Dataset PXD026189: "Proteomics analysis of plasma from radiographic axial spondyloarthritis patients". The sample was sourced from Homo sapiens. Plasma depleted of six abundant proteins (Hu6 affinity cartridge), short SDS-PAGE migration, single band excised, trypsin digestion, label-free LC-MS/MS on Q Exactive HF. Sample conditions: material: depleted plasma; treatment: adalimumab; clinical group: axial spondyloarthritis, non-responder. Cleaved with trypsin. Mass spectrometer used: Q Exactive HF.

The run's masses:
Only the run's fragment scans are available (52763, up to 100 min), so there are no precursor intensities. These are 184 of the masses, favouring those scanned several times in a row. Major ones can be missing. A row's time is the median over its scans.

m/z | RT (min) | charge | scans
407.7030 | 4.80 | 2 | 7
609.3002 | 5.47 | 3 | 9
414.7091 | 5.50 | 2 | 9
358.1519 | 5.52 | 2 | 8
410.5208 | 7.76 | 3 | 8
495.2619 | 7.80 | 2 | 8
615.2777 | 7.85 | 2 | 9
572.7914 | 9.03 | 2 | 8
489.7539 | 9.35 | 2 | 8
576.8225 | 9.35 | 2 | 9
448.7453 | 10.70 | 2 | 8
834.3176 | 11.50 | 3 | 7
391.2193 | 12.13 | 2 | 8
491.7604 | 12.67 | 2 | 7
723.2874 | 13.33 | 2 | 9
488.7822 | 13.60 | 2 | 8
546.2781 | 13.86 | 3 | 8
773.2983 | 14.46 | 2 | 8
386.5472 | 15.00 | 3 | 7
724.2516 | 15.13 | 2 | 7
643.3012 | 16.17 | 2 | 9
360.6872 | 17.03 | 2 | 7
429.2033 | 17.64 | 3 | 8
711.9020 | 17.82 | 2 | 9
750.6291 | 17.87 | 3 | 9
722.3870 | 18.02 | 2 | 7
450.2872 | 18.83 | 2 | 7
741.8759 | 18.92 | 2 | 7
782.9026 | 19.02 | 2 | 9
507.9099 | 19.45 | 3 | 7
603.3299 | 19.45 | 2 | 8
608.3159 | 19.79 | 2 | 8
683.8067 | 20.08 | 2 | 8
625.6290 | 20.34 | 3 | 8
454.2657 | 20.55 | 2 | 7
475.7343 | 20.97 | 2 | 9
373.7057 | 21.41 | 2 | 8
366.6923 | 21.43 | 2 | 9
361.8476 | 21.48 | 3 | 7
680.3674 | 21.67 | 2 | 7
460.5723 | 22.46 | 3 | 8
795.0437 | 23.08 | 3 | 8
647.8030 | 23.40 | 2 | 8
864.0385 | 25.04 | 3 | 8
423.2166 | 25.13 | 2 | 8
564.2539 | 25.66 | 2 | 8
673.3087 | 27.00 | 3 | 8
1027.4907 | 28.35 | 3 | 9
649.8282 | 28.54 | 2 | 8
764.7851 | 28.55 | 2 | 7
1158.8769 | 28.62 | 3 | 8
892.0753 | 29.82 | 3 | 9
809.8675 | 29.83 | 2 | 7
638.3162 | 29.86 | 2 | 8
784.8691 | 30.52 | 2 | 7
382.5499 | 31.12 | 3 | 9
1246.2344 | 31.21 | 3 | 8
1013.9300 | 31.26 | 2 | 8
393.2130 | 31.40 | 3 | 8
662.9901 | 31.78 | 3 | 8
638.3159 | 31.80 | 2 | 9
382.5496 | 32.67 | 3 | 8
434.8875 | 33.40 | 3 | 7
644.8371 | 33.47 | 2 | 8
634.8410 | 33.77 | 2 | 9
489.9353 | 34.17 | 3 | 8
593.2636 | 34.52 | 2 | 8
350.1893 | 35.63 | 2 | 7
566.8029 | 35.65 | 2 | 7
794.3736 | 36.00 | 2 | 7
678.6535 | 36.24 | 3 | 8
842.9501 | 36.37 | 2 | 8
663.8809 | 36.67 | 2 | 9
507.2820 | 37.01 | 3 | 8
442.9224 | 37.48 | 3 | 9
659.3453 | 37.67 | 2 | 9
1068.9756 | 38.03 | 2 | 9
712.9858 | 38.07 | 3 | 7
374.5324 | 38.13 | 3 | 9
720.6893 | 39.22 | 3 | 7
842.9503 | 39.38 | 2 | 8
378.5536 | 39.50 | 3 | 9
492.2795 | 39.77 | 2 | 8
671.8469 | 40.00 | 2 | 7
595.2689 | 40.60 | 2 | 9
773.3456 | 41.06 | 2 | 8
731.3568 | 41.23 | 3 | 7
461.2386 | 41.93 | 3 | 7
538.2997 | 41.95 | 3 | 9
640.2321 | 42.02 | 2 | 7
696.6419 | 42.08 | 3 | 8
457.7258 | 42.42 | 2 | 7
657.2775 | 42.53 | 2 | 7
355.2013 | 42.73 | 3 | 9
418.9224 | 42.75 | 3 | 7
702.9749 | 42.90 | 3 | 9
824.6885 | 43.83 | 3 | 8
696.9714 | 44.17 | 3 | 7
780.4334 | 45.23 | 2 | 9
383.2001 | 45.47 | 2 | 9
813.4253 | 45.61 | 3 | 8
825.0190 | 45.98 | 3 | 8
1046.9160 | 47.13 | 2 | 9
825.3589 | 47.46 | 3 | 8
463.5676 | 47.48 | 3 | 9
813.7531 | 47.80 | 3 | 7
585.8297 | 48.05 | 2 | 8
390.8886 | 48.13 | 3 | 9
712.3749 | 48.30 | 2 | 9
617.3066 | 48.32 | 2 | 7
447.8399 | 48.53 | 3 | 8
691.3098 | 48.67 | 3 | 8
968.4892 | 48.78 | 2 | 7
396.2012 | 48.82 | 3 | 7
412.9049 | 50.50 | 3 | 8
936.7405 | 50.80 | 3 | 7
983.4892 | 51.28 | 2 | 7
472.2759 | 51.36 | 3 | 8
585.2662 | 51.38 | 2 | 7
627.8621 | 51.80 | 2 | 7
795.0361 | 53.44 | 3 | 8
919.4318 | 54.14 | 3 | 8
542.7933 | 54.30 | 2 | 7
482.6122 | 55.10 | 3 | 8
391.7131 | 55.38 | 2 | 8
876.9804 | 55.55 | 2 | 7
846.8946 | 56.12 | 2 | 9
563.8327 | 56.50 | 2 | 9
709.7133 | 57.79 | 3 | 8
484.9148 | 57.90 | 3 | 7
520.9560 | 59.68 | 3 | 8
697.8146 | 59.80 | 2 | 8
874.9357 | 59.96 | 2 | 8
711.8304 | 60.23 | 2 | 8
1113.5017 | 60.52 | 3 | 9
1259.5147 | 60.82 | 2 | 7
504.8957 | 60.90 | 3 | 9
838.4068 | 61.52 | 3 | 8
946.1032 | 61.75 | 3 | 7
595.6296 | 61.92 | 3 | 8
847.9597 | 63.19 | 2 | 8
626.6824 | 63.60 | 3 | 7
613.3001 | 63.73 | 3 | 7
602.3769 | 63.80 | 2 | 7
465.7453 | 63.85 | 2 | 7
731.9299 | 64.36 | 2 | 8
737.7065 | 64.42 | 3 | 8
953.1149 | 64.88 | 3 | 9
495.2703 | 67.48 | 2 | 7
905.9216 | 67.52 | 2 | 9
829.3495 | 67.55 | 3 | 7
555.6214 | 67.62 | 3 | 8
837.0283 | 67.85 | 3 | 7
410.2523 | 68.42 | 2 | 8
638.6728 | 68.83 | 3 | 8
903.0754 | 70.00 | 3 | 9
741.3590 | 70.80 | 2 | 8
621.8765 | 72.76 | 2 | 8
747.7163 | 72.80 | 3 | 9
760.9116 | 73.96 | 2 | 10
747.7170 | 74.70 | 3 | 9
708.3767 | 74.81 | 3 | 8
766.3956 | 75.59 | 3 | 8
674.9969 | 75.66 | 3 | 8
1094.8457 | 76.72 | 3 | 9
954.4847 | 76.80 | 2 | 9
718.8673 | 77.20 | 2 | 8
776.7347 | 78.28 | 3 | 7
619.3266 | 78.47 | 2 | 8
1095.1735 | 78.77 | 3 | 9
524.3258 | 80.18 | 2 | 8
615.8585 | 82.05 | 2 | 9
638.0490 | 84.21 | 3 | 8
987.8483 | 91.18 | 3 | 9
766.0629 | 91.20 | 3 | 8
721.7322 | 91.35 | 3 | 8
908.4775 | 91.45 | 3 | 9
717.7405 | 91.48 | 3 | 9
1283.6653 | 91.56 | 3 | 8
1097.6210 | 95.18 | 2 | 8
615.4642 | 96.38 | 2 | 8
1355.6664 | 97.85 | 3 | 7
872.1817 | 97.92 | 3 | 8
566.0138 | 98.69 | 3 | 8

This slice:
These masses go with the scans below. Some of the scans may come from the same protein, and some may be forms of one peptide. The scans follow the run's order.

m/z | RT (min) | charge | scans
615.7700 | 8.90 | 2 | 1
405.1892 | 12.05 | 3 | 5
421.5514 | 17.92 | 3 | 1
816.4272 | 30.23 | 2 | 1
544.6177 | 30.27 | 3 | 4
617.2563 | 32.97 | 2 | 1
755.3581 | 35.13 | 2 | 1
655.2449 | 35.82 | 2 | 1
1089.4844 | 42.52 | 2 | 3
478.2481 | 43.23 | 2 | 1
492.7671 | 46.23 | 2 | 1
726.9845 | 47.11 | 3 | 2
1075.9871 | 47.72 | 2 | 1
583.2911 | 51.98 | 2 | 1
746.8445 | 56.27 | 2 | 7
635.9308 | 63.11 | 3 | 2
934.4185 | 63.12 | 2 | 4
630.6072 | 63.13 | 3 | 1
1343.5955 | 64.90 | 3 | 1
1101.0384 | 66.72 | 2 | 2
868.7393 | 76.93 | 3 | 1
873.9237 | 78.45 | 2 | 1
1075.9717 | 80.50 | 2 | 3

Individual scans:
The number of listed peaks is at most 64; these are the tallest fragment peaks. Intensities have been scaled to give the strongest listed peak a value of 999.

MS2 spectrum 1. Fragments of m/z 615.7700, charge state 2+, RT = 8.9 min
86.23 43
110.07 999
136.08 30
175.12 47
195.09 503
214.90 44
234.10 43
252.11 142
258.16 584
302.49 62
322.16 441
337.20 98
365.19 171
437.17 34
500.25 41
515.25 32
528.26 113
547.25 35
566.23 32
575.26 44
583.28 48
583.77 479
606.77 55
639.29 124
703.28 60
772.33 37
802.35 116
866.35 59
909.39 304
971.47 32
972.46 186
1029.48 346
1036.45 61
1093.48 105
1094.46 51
Explained peaks: 110.07 imm. H, 136.08 imm. Y, 175.12 y1, 195.09 b2, 234.10 b3-H2O, 252.11 b3, 258.16 y2-CH4SO, 322.16 y2, 337.20 a4, 365.19 b4, 528.26 b5, 583.77 prec-CH4SO^2, 606.77 prec-H2O^2, 639.29 y5-CH4SO, 703.28 y5, 802.35 y6-CH4SO, 866.35 y6, 909.39 b8, 972.46 y8-CH4SO, 1029.48 y9-CH4SO, 1036.45 y8, 1093.48 y9
ID: HGGLYHEN(deam)M(ox)R
Match confidence: near certain
From: Complement factor H (CFH, P08603)

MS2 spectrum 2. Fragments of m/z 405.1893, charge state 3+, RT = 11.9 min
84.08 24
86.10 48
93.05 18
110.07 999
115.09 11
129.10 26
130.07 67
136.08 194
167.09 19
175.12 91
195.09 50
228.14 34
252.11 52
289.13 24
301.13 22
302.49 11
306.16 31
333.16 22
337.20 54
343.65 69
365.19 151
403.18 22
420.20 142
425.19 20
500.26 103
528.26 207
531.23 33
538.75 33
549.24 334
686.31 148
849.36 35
Relative to scan 1, the neutral mass is about 16.98 Da lighter. The peaks in common include scan 1's b2, b3, b4, b5 and y1. Moved by the same mass: that scan's y5 to 686.31, y6 to 849.36.
Explained peaks: 86.10 imm. L/I, 110.07 imm. H, 136.08 imm. Y, 167.09 a2, 175.12 y1, 195.09 b2, 228.14 int. GGL, 252.11 b3, 289.13 y2-NH3, 301.13 int. YH, 306.16 y2, 333.16 b6^2, 337.20 a4, 343.65 y5^2, 365.19 b4, 403.18 y3-NH3, 420.20 y3, 425.19 y6^2, 500.26 a5, 528.26 b5, 531.23 y4-H2O, 538.75 y9^2, 549.24 y4, 686.31 y5, 849.36 y6
ID: HGGLYHENMR
Match confidence: near certain
From: Complement factor H (CFH, P08603)

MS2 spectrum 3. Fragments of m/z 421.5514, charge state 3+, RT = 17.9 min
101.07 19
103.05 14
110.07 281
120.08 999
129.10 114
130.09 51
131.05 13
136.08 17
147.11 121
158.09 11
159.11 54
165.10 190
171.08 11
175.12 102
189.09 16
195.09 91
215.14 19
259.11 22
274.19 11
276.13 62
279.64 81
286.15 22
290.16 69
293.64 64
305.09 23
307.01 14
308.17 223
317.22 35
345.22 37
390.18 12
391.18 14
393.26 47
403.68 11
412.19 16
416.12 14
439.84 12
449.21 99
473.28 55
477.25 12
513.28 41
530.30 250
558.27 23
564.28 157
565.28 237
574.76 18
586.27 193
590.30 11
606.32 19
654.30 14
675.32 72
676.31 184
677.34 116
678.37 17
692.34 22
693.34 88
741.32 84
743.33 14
Explained peaks: 101.07 imm. Q, 110.07 imm. H, 120.08 imm. F, 136.08 imm. Y, 158.09 y1-NH3, 175.12 y1, 274.19 y2, 286.15 b2, 293.64 b4^2, 345.22 y3, 449.21 b3, 473.28 y4, 513.28 y5-NH3, 530.30 y5, 586.27 b4
ID: REYHFGQAVR
Match confidence: near certain
From: Complement factor H (CFH, P08603)

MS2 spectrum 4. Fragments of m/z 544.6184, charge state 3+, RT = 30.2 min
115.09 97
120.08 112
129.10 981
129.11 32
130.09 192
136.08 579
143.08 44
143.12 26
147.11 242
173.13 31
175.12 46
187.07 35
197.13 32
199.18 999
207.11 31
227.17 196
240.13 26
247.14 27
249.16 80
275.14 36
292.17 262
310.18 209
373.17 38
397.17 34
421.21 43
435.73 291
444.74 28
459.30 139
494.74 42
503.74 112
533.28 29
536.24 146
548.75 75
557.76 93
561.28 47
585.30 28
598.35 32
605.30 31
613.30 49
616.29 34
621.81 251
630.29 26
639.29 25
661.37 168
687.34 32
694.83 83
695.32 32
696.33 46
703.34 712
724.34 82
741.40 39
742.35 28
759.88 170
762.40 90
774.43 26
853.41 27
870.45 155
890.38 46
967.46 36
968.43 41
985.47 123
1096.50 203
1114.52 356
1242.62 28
Explained peaks: 120.08 imm. F, 129.10 y1-H2O, 129.11 imm. R, 130.09 y1-NH3, 136.08 imm. Y, 147.11 y1, 199.18 a2, 227.17 b2, 292.17 y2-H2O, 310.18 y2, 373.17 int. KEN(deam), 421.21 y3-NH3, 435.73 y6^2, 536.24 int. YKEN(deam), 548.75 y8-H2O^2, 557.76 y8^2, 561.28 int. ERFQ, 613.30 y9-NH3^2, 621.81 y9^2, 694.83 y10-NH3^2, 703.34 y10^2, 741.40 y5, 759.88 y11^2, 762.40 b6, 853.41 y6-NH3, 870.45 y6, 967.46 y7-H2O, 985.47 y7, 1096.50 y8-H2O, 1114.52 y8, 1242.62 y9
ID: IIYKEN(deam)ERFQYK
Match confidence: near certain
From: Complement factor H (CFH, P08603)

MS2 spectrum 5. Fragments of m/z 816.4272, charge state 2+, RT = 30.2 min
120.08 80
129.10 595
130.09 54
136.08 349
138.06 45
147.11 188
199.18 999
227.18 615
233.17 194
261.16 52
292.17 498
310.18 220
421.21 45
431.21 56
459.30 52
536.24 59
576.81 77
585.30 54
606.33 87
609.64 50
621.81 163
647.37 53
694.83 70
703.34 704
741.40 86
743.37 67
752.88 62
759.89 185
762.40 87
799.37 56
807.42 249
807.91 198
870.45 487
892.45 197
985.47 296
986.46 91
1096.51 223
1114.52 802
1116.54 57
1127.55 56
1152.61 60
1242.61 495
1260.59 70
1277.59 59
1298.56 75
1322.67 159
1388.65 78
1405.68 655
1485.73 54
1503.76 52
Same neutral mass as scan 4, at another charge and at about the same time. Recurring here: that scan's y5, y6, y7, y8, y9, y9^2, y10^2 and y11^2.
Explained peaks: 120.08 imm. F, 129.10 y1-H2O, 130.09 y1-NH3, 136.08 imm. Y, 147.11 y1, 199.18 a2, 227.18 b2, 292.17 y2-H2O, 310.18 y2, 421.21 y3-NH3, 585.30 y4, 621.81 y9^2, 647.37 b5, 694.83 y10-NH3^2, 703.34 y10^2, 741.40 y5, 743.37 b11^2, 759.89 y11^2, 762.40 b6, 807.42 prec-H2O^2, 807.91 prec-NH3^2, 870.45 y6, 985.47 y7, 1096.51 y8-H2O, 1114.52 y8, 1242.61 y9, 1322.67 b10, 1388.65 y10-NH3, 1405.68 y10, 1485.73 b11
ID: IIYKEN(deam)ERFQYK
Match confidence: near certain
From: Complement factor H (CFH, P08603)

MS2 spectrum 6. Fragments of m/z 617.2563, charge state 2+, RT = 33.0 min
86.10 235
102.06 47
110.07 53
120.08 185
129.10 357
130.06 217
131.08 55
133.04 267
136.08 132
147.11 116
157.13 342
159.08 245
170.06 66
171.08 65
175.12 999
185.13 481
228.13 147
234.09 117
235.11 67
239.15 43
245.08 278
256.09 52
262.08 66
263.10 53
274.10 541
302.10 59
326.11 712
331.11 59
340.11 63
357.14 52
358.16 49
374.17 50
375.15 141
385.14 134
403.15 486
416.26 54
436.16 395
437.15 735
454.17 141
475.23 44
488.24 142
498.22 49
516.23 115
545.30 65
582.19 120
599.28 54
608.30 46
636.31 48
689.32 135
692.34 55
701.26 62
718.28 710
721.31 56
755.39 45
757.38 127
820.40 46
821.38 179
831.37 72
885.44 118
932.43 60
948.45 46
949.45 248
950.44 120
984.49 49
Explained peaks: 86.10 imm. L/I, 102.06 imm. E, 131.08 a2, 136.08 imm. Y, 159.08 b2, 175.12 y1, 245.08 int. DE, 256.09 b3-H2O, 274.10 b3, 302.10 int. GDE, 326.11 y2, 358.16 int. DEI, 375.15 a4, 385.14 b4-H2O, 403.15 b4, 436.16 y3-H2O, 437.15 y3-NH3, 454.17 y3, 498.22 b5-H2O, 516.23 b5, 701.26 y5-NH3, 718.28 y5, 831.37 y6
ID: TGDEITYQC(triox)R
Match confidence: very likely
From: Complement factor H (CFH, P08603)

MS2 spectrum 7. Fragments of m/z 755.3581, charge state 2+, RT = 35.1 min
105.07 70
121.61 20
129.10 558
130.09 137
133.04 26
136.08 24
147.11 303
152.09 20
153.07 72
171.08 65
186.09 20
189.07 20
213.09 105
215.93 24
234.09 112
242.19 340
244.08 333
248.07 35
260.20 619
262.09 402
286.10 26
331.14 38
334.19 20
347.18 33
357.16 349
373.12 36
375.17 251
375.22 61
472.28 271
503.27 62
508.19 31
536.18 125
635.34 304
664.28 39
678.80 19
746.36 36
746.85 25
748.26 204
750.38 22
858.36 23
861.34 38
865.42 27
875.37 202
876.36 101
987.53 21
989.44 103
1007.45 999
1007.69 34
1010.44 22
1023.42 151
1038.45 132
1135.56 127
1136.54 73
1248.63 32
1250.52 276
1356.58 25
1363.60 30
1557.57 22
Explained peaks: 129.10 y1-H2O, 130.09 y1-NH3, 133.04 a1, 136.08 imm. Y, 147.11 y1, 213.09 int. PD, 234.09 a2, 242.19 y2-H2O, 244.08 b2-H2O, 260.20 y2, 262.09 b2, 347.18 a3, 357.16 b3-H2O, 373.12 int. PC(cam)D, 375.17 b3, 375.22 y3, 472.28 y4, 503.27 b4, 536.18 int. PC(cam)DY, 635.34 y5, 746.36 prec-H2O^2, 746.85 prec-NH3^2, 748.26 int. PC(cam)DYPD, 858.36 b7-NH3, 875.37 b7, 989.44 y8-H2O, 1007.45 y8, 1038.45 b8, 1135.56 y9, 1248.63 y10, 1250.52 b10, 1363.60 b11
ID: C(cam)TLKPC(cam)DYPDIK
Match confidence: near certain
From: Complement factor H (CFH, P08603)

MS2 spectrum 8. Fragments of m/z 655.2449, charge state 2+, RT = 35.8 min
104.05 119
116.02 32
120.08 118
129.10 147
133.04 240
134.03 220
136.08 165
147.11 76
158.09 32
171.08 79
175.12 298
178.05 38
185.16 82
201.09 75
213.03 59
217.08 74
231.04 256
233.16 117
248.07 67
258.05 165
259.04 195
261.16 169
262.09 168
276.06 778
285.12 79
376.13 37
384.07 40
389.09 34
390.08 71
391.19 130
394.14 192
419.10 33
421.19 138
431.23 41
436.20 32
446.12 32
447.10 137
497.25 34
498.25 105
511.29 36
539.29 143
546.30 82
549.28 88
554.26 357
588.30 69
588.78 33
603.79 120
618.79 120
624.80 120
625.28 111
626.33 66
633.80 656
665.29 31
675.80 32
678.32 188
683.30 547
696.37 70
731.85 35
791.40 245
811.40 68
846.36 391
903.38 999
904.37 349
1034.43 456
Explained peaks: 104.05 imm. M, 133.04 a1, 136.08 imm. Y, 158.09 y1-NH3, 175.12 y1, 217.08 int. SE, 248.07 a2, 258.05 b2-H2O, 259.04 b2-NH3, 276.06 b2, 389.09 b3-H2O, 390.08 b3-NH3, 391.19 y3, 446.12 b4-H2O, 447.10 b4-NH3, 554.26 y4, 665.29 y5-H2O, 683.30 y5, 846.36 y6, 903.38 y7, 1034.43 y8
ID: C(cam)N(deam)MGYEYSER
Match confidence: near certain
From: Complement factor H (CFH, P08603)

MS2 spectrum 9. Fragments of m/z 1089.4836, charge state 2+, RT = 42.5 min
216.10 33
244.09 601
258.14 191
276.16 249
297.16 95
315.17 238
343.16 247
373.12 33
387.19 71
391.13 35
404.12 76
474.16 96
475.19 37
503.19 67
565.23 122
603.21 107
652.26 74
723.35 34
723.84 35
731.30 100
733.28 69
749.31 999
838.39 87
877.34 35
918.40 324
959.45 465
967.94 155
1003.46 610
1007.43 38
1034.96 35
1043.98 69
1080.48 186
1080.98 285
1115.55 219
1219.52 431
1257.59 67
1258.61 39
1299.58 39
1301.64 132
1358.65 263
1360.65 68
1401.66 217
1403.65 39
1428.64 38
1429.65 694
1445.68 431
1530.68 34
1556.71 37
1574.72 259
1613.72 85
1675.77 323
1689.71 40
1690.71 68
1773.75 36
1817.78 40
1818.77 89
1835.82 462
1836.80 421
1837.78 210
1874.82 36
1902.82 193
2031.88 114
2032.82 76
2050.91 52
Explained peaks: 216.10 a3, 244.09 b3, 258.14 y2-H2O, 276.16 y2, 315.17 a4, 343.16 b4, 373.12 int. C(cam)TE-H2O, 387.19 y3-H2O, 391.13 int. C(cam)TE, 474.16 int. PSC(cam)E, 503.19 b5, 565.23 y4, 603.21 int. PSC(cam)EE, 652.26 y5, 723.35 y12^2, 731.30 y6-H2O, 733.28 b7, 749.31 y6, 838.39 y14^2, 877.34 b9, 918.40 y15^2, 959.45 y8, 967.94 y16^2, 1003.46 y17^2, 1007.43 b18-H2O^2, 1080.48 prec-H2O^2, 1080.98 prec-NH3^2, 1115.55 y9, 1219.52 b11, 1301.64 y10, 1358.65 y11, 1401.66 a13, 1428.64 y12-NH3, 1429.65 b13, 1445.68 y12, 1556.71 y13-H2O, 1574.72 y13, 1613.72 b15, 1675.77 y14, 1773.75 b16, 1817.78 y15-H2O, 1818.77 y15-NH3, 1835.82 y15, 1874.82 a17, 1902.82 b17, 2031.88 b18
ID: GDAVC(cam)TESGWRPLPSC(cam)EEK
Match confidence: near certain
From: Complement factor H (CFH, P08603)

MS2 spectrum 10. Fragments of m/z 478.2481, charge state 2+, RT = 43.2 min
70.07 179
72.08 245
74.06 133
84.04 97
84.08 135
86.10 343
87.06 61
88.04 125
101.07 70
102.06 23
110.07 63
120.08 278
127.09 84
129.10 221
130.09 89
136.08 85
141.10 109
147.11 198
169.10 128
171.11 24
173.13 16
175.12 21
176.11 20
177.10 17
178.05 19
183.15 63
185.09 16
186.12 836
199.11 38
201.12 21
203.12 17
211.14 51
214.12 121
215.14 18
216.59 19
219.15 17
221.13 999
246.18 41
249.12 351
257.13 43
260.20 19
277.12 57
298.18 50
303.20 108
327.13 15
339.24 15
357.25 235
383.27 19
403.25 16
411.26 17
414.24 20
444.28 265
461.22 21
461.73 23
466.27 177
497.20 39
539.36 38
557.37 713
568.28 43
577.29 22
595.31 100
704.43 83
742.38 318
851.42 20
Explained peaks: 72.08 imm. V, 84.04 imm. E-H2O, 84.08 imm. K-NH3, 87.06 a1, 102.06 imm. E, 120.08 imm. F, 129.10 y1-H2O, 130.09 y1-NH3, 136.08 imm. Y, 147.11 y1, 186.12 a2, 214.12 b2, 246.18 y2, 303.20 y3, 466.27 y4, 497.20 int. FEYG, 577.29 y5-H2O, 595.31 y5, 742.38 y6
ID: NVFEYGVK
Match confidence: near certain
From: Complement factor H (CFH, P08603)

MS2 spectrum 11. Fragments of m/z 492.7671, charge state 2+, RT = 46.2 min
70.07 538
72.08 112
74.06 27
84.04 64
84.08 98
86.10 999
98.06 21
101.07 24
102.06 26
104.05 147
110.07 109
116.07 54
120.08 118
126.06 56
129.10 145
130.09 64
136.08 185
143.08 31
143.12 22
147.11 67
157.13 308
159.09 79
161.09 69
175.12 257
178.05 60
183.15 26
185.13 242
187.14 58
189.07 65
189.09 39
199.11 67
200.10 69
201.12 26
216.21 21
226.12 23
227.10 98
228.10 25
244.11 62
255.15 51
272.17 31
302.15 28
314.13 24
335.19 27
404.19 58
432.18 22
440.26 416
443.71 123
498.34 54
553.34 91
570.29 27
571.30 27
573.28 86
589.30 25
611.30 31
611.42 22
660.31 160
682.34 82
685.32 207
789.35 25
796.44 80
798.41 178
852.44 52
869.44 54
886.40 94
Explained peaks: 70.07 imm. P, 74.06 imm. T, 86.10 imm. L/I, 159.09 imm. W, 161.09 a2, 175.12 y1, 189.09 b2, 228.10 b3-H2O, 244.11 int. GW, 255.15 y2-NH3, 272.17 y2, 432.18 b4, 440.26 y4, 553.34 y5, 796.44 y7
ID: STGWIPAPR
Match confidence: very likely
From: Complement factor H (CFH, P08603)

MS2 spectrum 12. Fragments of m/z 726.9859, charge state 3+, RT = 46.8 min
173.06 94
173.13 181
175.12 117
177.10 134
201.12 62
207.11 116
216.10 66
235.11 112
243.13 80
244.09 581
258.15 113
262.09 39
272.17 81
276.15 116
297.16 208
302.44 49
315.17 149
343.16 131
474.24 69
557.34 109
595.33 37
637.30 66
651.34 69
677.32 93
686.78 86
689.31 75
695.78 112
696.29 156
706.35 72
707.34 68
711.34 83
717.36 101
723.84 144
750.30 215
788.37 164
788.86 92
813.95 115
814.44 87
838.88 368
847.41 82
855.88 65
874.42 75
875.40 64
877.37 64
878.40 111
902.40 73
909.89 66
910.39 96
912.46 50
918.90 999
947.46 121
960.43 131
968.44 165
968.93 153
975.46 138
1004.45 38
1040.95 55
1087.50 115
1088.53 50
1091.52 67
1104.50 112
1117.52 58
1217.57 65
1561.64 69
Explained peaks: no ion series assigned
ID: unassigned

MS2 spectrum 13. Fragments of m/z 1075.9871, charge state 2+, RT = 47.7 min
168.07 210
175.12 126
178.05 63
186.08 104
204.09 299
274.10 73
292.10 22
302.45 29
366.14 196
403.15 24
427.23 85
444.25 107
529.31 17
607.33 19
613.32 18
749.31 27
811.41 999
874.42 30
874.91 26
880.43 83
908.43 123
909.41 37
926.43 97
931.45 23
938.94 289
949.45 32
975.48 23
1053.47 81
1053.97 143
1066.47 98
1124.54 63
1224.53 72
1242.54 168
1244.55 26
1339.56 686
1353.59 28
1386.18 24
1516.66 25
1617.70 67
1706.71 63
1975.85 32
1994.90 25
Explained peaks: 175.12 y1, 403.15 b4, 427.23 y4-NH3, 444.25 y4, 607.33 y5, 811.41 y7, 874.42 y14^2, 908.43 y8-H2O, 909.41 y8-NH3, 926.43 y8, 938.94 y15^2, 1066.47 prec-H2O^2, 1224.53 b10, 1339.56 b11, 1353.59 y11-NH3, 1516.66 y12-NH3, 1617.70 y13-NH3, 1706.71 b14, 1975.85 b17
ID: TGDEITYQC(cam)RN(deam)GFYPATR as its M+1 isotope
Match confidence: likely
From: Complement factor H (CFH, P08603), if the peptide is right

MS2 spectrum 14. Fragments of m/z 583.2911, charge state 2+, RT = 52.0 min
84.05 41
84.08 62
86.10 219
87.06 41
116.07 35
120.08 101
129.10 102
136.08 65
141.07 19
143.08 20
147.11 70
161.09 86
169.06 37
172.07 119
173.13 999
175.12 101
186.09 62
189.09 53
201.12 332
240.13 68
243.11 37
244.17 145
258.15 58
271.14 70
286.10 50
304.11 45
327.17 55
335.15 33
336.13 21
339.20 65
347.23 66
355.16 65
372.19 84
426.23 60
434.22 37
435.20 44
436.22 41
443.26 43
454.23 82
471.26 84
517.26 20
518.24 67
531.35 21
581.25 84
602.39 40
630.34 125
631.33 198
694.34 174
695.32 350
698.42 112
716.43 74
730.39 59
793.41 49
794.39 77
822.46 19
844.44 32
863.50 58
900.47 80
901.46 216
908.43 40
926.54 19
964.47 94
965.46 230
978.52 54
Explained peaks: 86.10 imm. L/I, 173.13 a2, 175.12 y1, 201.12 b2, 240.13 b3-H2O, 258.15 b3, 335.15 y2, 355.16 b4-H2O, 434.22 y3, 454.23 b5-H2O, 581.25 y4, 630.34 y5-CH4SO, 694.34 y5, 793.41 y6, 844.44 y7-CH4SO, 901.46 y8-CH4SO, 908.43 y7, 965.46 y8
ID: SLGN(deam)VIM(ox)VC(cam)R
Match confidence: likely
From: Complement factor H (CFH, P08603), if the peptide is right

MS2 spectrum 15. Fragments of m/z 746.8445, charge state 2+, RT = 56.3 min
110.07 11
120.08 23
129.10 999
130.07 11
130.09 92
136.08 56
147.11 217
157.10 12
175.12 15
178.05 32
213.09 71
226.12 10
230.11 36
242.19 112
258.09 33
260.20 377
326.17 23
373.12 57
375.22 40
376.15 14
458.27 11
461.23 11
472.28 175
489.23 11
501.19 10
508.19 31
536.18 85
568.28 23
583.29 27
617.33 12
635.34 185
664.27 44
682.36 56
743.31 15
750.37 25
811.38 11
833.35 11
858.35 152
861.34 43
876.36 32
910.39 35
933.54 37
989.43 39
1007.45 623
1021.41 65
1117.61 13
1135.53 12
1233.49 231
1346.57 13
Compared with scan 7, this peptide measures about 17.03 Da lighter. Shared peaks include that scan's y1, y2, y3, y4, y5, y8 and y9. Shifted by that mass: that scan's b7 to 858.35, b8 to 1021.41, b10 to 1233.49, b11 to 1346.57.
Explained peaks: 129.10 y1-H2O, 130.09 y1-NH3, 136.08 imm. Y, 147.11 y1, 213.09 int. PD, 242.19 y2-H2O, 258.09 int. PC(cam), 260.20 y2, 326.17 int. PDI, 373.12 int. PC(cam)D, 375.22 y3, 376.15 int. DYP, 472.28 y4, 489.23 int. YPDI, 536.18 int. PC(cam)DY, 568.28 y9^2, 583.29 b5, 617.33 y5-H2O, 635.34 y5, 750.37 y6, 858.35 b7, 910.39 y7, 989.43 y8-H2O, 1007.45 y8, 1021.41 b8, 1135.53 y9, 1233.49 b10, 1346.57 b11
ID: C(pyrocam)TLKPC(cam)DYPDIK
Match confidence: likely
From: Complement factor H (CFH, P08603), if the peptide is right

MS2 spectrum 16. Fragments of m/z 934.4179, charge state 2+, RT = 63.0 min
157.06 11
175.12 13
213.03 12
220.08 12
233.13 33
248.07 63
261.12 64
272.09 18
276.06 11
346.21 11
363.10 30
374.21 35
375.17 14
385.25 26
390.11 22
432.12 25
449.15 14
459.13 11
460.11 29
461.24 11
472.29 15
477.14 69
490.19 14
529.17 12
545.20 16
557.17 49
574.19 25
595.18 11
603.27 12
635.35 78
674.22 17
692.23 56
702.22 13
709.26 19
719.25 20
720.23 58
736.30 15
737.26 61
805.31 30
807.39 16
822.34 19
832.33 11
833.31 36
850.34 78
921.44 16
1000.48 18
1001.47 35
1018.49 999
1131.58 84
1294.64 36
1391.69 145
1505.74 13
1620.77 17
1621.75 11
Explained peaks: 175.12 y1, 220.08 a2, 233.13 int. PY-CO, 248.07 b2, 261.12 int. PY, 276.06 int. C(cam)D, 363.10 b3, 374.21 int. PYI, 375.17 int. NPY, 385.25 y3, 390.11 int. C(cam)DN, 449.15 a4, 459.13 b4-H2O, 460.11 b4-NH3, 461.24 int. YSPL, 472.29 y4, 477.14 b4, 490.19 int. DNPY, 557.17 b5-NH3, 574.19 b5, 635.35 y5, 709.26 a6, 719.25 b6-H2O, 720.23 b6-NH3, 737.26 b6, 807.39 y7, 822.34 a7, 832.33 b7-H2O, 833.31 b7-NH3, 850.34 b7, 921.44 y8, 1000.48 y9-H2O, 1001.47 y9-NH3, 1018.49 y9, 1131.58 y10, 1294.64 y11, 1391.69 y12, 1505.74 y13, 1620.77 y14
ID: SC(cam)DNPYIPNGDYSPLR
Match confidence: near certain
From: Complement factor H (CFH, P08603)

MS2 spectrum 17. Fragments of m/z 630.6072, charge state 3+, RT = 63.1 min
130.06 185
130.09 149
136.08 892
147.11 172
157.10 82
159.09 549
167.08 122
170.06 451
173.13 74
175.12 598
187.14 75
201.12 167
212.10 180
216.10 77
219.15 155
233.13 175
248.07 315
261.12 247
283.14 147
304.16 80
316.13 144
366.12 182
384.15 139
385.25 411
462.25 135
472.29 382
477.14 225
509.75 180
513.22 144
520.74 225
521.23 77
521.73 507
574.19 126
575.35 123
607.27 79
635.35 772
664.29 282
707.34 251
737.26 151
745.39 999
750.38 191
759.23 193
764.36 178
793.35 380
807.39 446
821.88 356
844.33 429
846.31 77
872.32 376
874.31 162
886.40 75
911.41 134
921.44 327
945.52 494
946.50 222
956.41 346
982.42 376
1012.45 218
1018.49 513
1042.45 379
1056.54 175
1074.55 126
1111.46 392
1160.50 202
Explained peaks: no ion series assigned
ID: no reliable match

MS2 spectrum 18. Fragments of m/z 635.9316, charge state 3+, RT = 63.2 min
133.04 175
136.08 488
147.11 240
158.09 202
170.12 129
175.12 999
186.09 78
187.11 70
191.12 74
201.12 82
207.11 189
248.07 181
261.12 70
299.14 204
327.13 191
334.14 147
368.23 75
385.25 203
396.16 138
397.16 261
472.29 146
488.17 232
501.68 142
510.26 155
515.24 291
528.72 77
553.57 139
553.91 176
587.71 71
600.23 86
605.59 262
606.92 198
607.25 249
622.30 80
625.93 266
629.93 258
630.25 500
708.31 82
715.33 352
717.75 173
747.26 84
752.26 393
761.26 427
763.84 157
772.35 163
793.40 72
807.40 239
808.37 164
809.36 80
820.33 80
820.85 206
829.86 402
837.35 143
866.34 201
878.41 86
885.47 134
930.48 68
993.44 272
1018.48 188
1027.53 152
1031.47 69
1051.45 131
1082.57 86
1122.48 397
Explained peaks: 133.04 imm. C(cam), 136.08 imm. Y, 158.09 y1-NH3, 175.12 y1, 248.07 b2, 368.23 y3-NH3, 385.25 y3, 472.29 y4, 515.24 y13^3, 528.72 y9^2, 553.57 y14^3, 553.91 y14^3 iso1, 606.92 y15^3, 629.93 prec-H2O^3, 630.25 prec-NH3^3, 715.33 y12^2, 763.84 y13-NH3^2, 772.35 y13^2, 820.85 y14-H2O^2, 829.86 y14^2
ID: SC(cam)DNPYIPNGDYSPLR and a potassium ion in place of a proton (+37.956 Da), position not fixed by the fragments
Match confidence: toss-up
From: Complement factor H (CFH, P08603), if the peptide is right

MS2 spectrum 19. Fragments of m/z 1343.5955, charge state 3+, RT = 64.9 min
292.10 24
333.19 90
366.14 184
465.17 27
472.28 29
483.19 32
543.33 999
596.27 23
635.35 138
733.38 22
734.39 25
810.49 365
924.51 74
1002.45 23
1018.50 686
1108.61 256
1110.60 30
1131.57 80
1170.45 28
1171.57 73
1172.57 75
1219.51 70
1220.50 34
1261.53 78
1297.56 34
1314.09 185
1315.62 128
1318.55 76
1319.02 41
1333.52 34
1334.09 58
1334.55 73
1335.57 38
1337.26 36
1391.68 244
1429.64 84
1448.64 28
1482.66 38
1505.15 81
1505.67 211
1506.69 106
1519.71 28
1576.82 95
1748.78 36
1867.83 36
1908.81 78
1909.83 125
Explained peaks: 472.28 y4, 635.35 y5, 1018.50 y9, 1131.57 y10, 1219.51 b11, 1261.53 b22^2, 1318.55 b23^2, 1337.26 prec-NH3^3, 1391.68 y12, 1429.64 b13, 1482.66 y25^2, 1505.15 b26^2, 1867.83 y16
ID: GDAVC(cam)TESGWRPLPSC(cam)EEKSC(cam)DNPYIPNGDYSPLR as its M+2 isotope
Match confidence: very likely
From: Complement factor H (CFH, P08603)

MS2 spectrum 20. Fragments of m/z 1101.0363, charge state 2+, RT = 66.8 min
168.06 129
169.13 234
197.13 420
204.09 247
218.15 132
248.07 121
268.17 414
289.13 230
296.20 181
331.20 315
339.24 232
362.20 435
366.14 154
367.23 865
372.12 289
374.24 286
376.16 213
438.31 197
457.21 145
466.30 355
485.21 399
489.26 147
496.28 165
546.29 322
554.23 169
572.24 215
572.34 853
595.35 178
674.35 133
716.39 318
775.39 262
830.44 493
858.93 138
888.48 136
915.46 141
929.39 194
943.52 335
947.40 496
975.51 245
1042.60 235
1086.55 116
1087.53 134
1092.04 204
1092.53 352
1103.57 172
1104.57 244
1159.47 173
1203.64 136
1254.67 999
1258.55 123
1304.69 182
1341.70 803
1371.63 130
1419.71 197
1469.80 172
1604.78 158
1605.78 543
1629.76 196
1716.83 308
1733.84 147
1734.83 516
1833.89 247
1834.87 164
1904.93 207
Explained peaks: 248.07 int. SC(cam), 289.13 int. C(cam)K, 362.20 y3, 372.12 b3, 376.16 int. SC(cam)K, 457.21 a4, 485.21 b4, 554.23 b5-H2O, 572.24 b5, 572.34 y5, 716.39 y7, 830.44 y8, 858.93 y16^2, 929.39 b8-H2O, 943.52 y9, 947.40 b8, 1042.60 y10, 1092.53 prec-NH3^2, 1159.47 b10, 1254.67 y12, 1258.55 b11, 1341.70 y13, 1371.63 b12, 1469.80 y14
ID: C(pyrocam)VEISC(cam)KSPDVINGSPISQK
Match confidence: likely
From: Complement factor H (CFH, P08603), if the peptide is right

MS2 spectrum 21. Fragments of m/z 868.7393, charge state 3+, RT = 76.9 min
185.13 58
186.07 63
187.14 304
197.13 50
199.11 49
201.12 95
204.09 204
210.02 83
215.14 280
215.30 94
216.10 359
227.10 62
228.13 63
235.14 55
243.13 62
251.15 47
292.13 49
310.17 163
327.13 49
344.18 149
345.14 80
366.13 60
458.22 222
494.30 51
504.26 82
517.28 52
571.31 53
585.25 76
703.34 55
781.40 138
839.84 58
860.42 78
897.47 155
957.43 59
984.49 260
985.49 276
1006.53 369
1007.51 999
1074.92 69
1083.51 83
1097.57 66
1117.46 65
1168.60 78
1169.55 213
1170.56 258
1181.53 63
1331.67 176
Explained peaks: 185.13 int. AI, 187.14 int. LT-CO, 197.13 int. LT-H2O, 199.11 int. PE-CO, 215.14 int. LT, 216.10 b2, 227.10 int. PE, 243.13 int. EI, 310.17 y2, 327.13 b3-H2O, 344.18 int. TEI, 345.14 b3, 458.22 b4, 494.30 y4, 504.26 y9^2, 571.31 b5, 585.25 int. PEGTQ(deam)A, 781.40 y7, 957.43 y17-H2O^2, 984.49 b9-H2O, 985.49 b9-H2O iso1, 1007.51 y9, 1170.56 y10
ID: NTEILTGSWSDQTYPEGTQ(deam)AIYK as its M+1 isotope
Match confidence: toss-up
Close rivals: NTEILTGSWSDQ(deam)TYPEGTQ(deam)AIYK [toss-up]
The 1 Da shift has two readings: isotope or deamidation.
From: Complement factor H (CFH, P08603)

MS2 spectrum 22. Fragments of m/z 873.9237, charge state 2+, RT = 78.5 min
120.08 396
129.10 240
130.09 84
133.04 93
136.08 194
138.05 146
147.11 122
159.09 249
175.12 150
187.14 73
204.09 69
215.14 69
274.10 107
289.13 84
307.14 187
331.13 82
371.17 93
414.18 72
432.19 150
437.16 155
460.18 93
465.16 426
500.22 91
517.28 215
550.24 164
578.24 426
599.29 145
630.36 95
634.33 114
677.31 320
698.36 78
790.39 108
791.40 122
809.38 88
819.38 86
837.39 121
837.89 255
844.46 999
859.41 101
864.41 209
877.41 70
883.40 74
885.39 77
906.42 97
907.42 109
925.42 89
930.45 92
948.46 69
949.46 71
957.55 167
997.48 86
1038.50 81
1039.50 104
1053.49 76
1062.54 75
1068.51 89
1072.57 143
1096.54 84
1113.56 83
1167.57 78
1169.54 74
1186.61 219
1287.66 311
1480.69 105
Explained peaks: 129.10 y1-H2O, 130.09 y1-NH3, 133.04 imm. C(cam), 147.11 y1, 159.09 imm. W, 274.10 b3, 331.13 int. TND, 371.17 int. PIC(cam), 432.19 a4, 460.18 b4, 500.22 int. PIC(cam)E, 599.29 int. PIC(cam)EV, 698.36 int. PIC(cam)EVV, 844.46 y7, 957.55 y8, 1072.57 y9, 1186.61 y10, 1287.66 y11
ID: TDGWTNDIPIC(cam)EVVK
Match confidence: near certain
From: Complement factor H (CFH, P08603)

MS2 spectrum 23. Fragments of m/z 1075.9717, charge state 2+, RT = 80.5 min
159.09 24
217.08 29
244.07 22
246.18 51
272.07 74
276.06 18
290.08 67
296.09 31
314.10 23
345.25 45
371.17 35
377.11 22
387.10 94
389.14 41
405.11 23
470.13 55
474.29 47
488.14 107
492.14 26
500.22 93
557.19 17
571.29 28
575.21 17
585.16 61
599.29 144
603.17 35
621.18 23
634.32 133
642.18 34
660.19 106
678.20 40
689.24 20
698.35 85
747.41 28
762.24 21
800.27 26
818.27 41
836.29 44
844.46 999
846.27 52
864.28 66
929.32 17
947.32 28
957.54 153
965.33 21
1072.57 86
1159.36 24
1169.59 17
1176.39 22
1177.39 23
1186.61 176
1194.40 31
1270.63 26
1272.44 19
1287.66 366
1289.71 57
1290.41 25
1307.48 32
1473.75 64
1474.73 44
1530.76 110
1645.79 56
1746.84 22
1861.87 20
Against scan 22, this peptide measures about 404.10 Da heavier. Shared peaks include scan 22's y7, y8, y9, y10 and y11. Moved by the same mass: that scan's b3 to 678.20 (b6 here), b4 to 864.28 (b7 here).
Explained peaks: 159.09 imm. W, 217.08 int. DT, 246.18 y2, 272.07 b2-H2O, 276.06 int. C(cam)D, 290.08 b2, 345.25 y3, 371.17 int. PIC(cam), 377.11 a3, 387.10 b3-H2O, 405.11 b3, 474.29 y4, 488.14 b4-H2O, 500.22 int. PIC(cam)E, 599.29 int. PIC(cam)EV, 603.17 b5-H2O, 621.18 b5, 634.32 y5, 660.19 b6-H2O, 678.20 b6, 698.35 int. PIC(cam)EVV, 747.41 y6, 836.29 a7, 844.46 y7, 846.27 b7-H2O, 864.28 b7, 947.32 b8-H2O, 957.54 y8, 965.33 b8, 1072.57 y9, 1169.59 y10-NH3, 1176.39 b10-H2O, 1177.39 b10-H2O iso1, 1186.61 y10, 1194.40 b10, 1270.63 y11-NH3, 1287.66 y11, 1307.48 b11, 1473.75 y12, 1530.76 y13, 1645.79 y14, 1746.84 y15, 1861.87 y16
ID: EC(cam)DTDGWTNDIPIC(cam)EVVK
Match confidence: near certain
From: Complement factor H (CFH, P08603)

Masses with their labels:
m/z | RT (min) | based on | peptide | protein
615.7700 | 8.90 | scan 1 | HGGLYHEN(deam)M(ox)R | CFH
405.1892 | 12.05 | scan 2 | HGGLYHENMR | CFH
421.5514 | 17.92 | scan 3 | REYHFGQAVR | CFH
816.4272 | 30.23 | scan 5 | IIYKEN(deam)ERFQYK | CFH
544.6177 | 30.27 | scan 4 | IIYKEN(deam)ERFQYK | CFH
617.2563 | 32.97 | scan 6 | TGDEITYQC(triox)R | CFH
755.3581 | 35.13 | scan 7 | C(cam)TLKPC(cam)DYPDIK | CFH
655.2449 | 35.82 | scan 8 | C(cam)N(deam)MGYEYSER | CFH
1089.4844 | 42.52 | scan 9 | GDAVC(cam)TESGWRPLPSC(cam)EEK | CFH
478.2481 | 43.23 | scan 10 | NVFEYGVK | CFH
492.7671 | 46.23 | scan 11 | STGWIPAPR | CFH
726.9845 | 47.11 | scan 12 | unassigned | -
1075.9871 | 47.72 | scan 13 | TGDEITYQC(cam)RN(deam)GFYPATR as its M+1 isotope (uncertain) | CFH, if the peptide is right
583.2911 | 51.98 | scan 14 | SLGN(deam)VIM(ox)VC(cam)R (uncertain) | CFH, if the peptide is right
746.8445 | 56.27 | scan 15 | C(pyrocam)TLKPC(cam)DYPDIK (uncertain) | CFH, if the peptide is right
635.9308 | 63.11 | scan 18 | SC(cam)DNPYIPNGDYSPLR with a potassium ion in place of a proton (+37.956 Da); the site is not settled (only a guess) | CFH, if the peptide is right
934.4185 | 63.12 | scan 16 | SC(cam)DNPYIPNGDYSPLR | CFH
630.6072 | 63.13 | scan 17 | unassigned | -
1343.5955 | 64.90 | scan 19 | GDAVC(cam)TESGWRPLPSC(cam)EEKSC(cam)DNPYIPNGDYSPLR as its M+2 isotope | CFH
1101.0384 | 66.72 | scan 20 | C(pyrocam)VEISC(cam)KSPDVINGSPISQK (uncertain) | CFH, if the peptide is right
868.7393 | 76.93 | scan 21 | NTEILTGSWSDQTYPEGTQ(deam)AIYK as its M+1 isotope (uncertain) | CFH
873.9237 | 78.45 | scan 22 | TDGWTNDIPIC(cam)EVVK | CFH
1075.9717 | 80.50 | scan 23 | EC(cam)DTDGWTNDIPIC(cam)EVVK | CFH

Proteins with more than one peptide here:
- Scans 1, 2, 3, 4, 5, 6, 7, 8, 9, 10, 11, 16, 19, 21, 22 and 23: 14 peptides of Complement factor H (CFH, P08603). These scans cover residues 29-51, 102-109, 128-145, 166-175, 225-281, 286-295 and 311-341 of its 1231 residues. Scans 13, 14, 15, 18 and 20 may belong here too.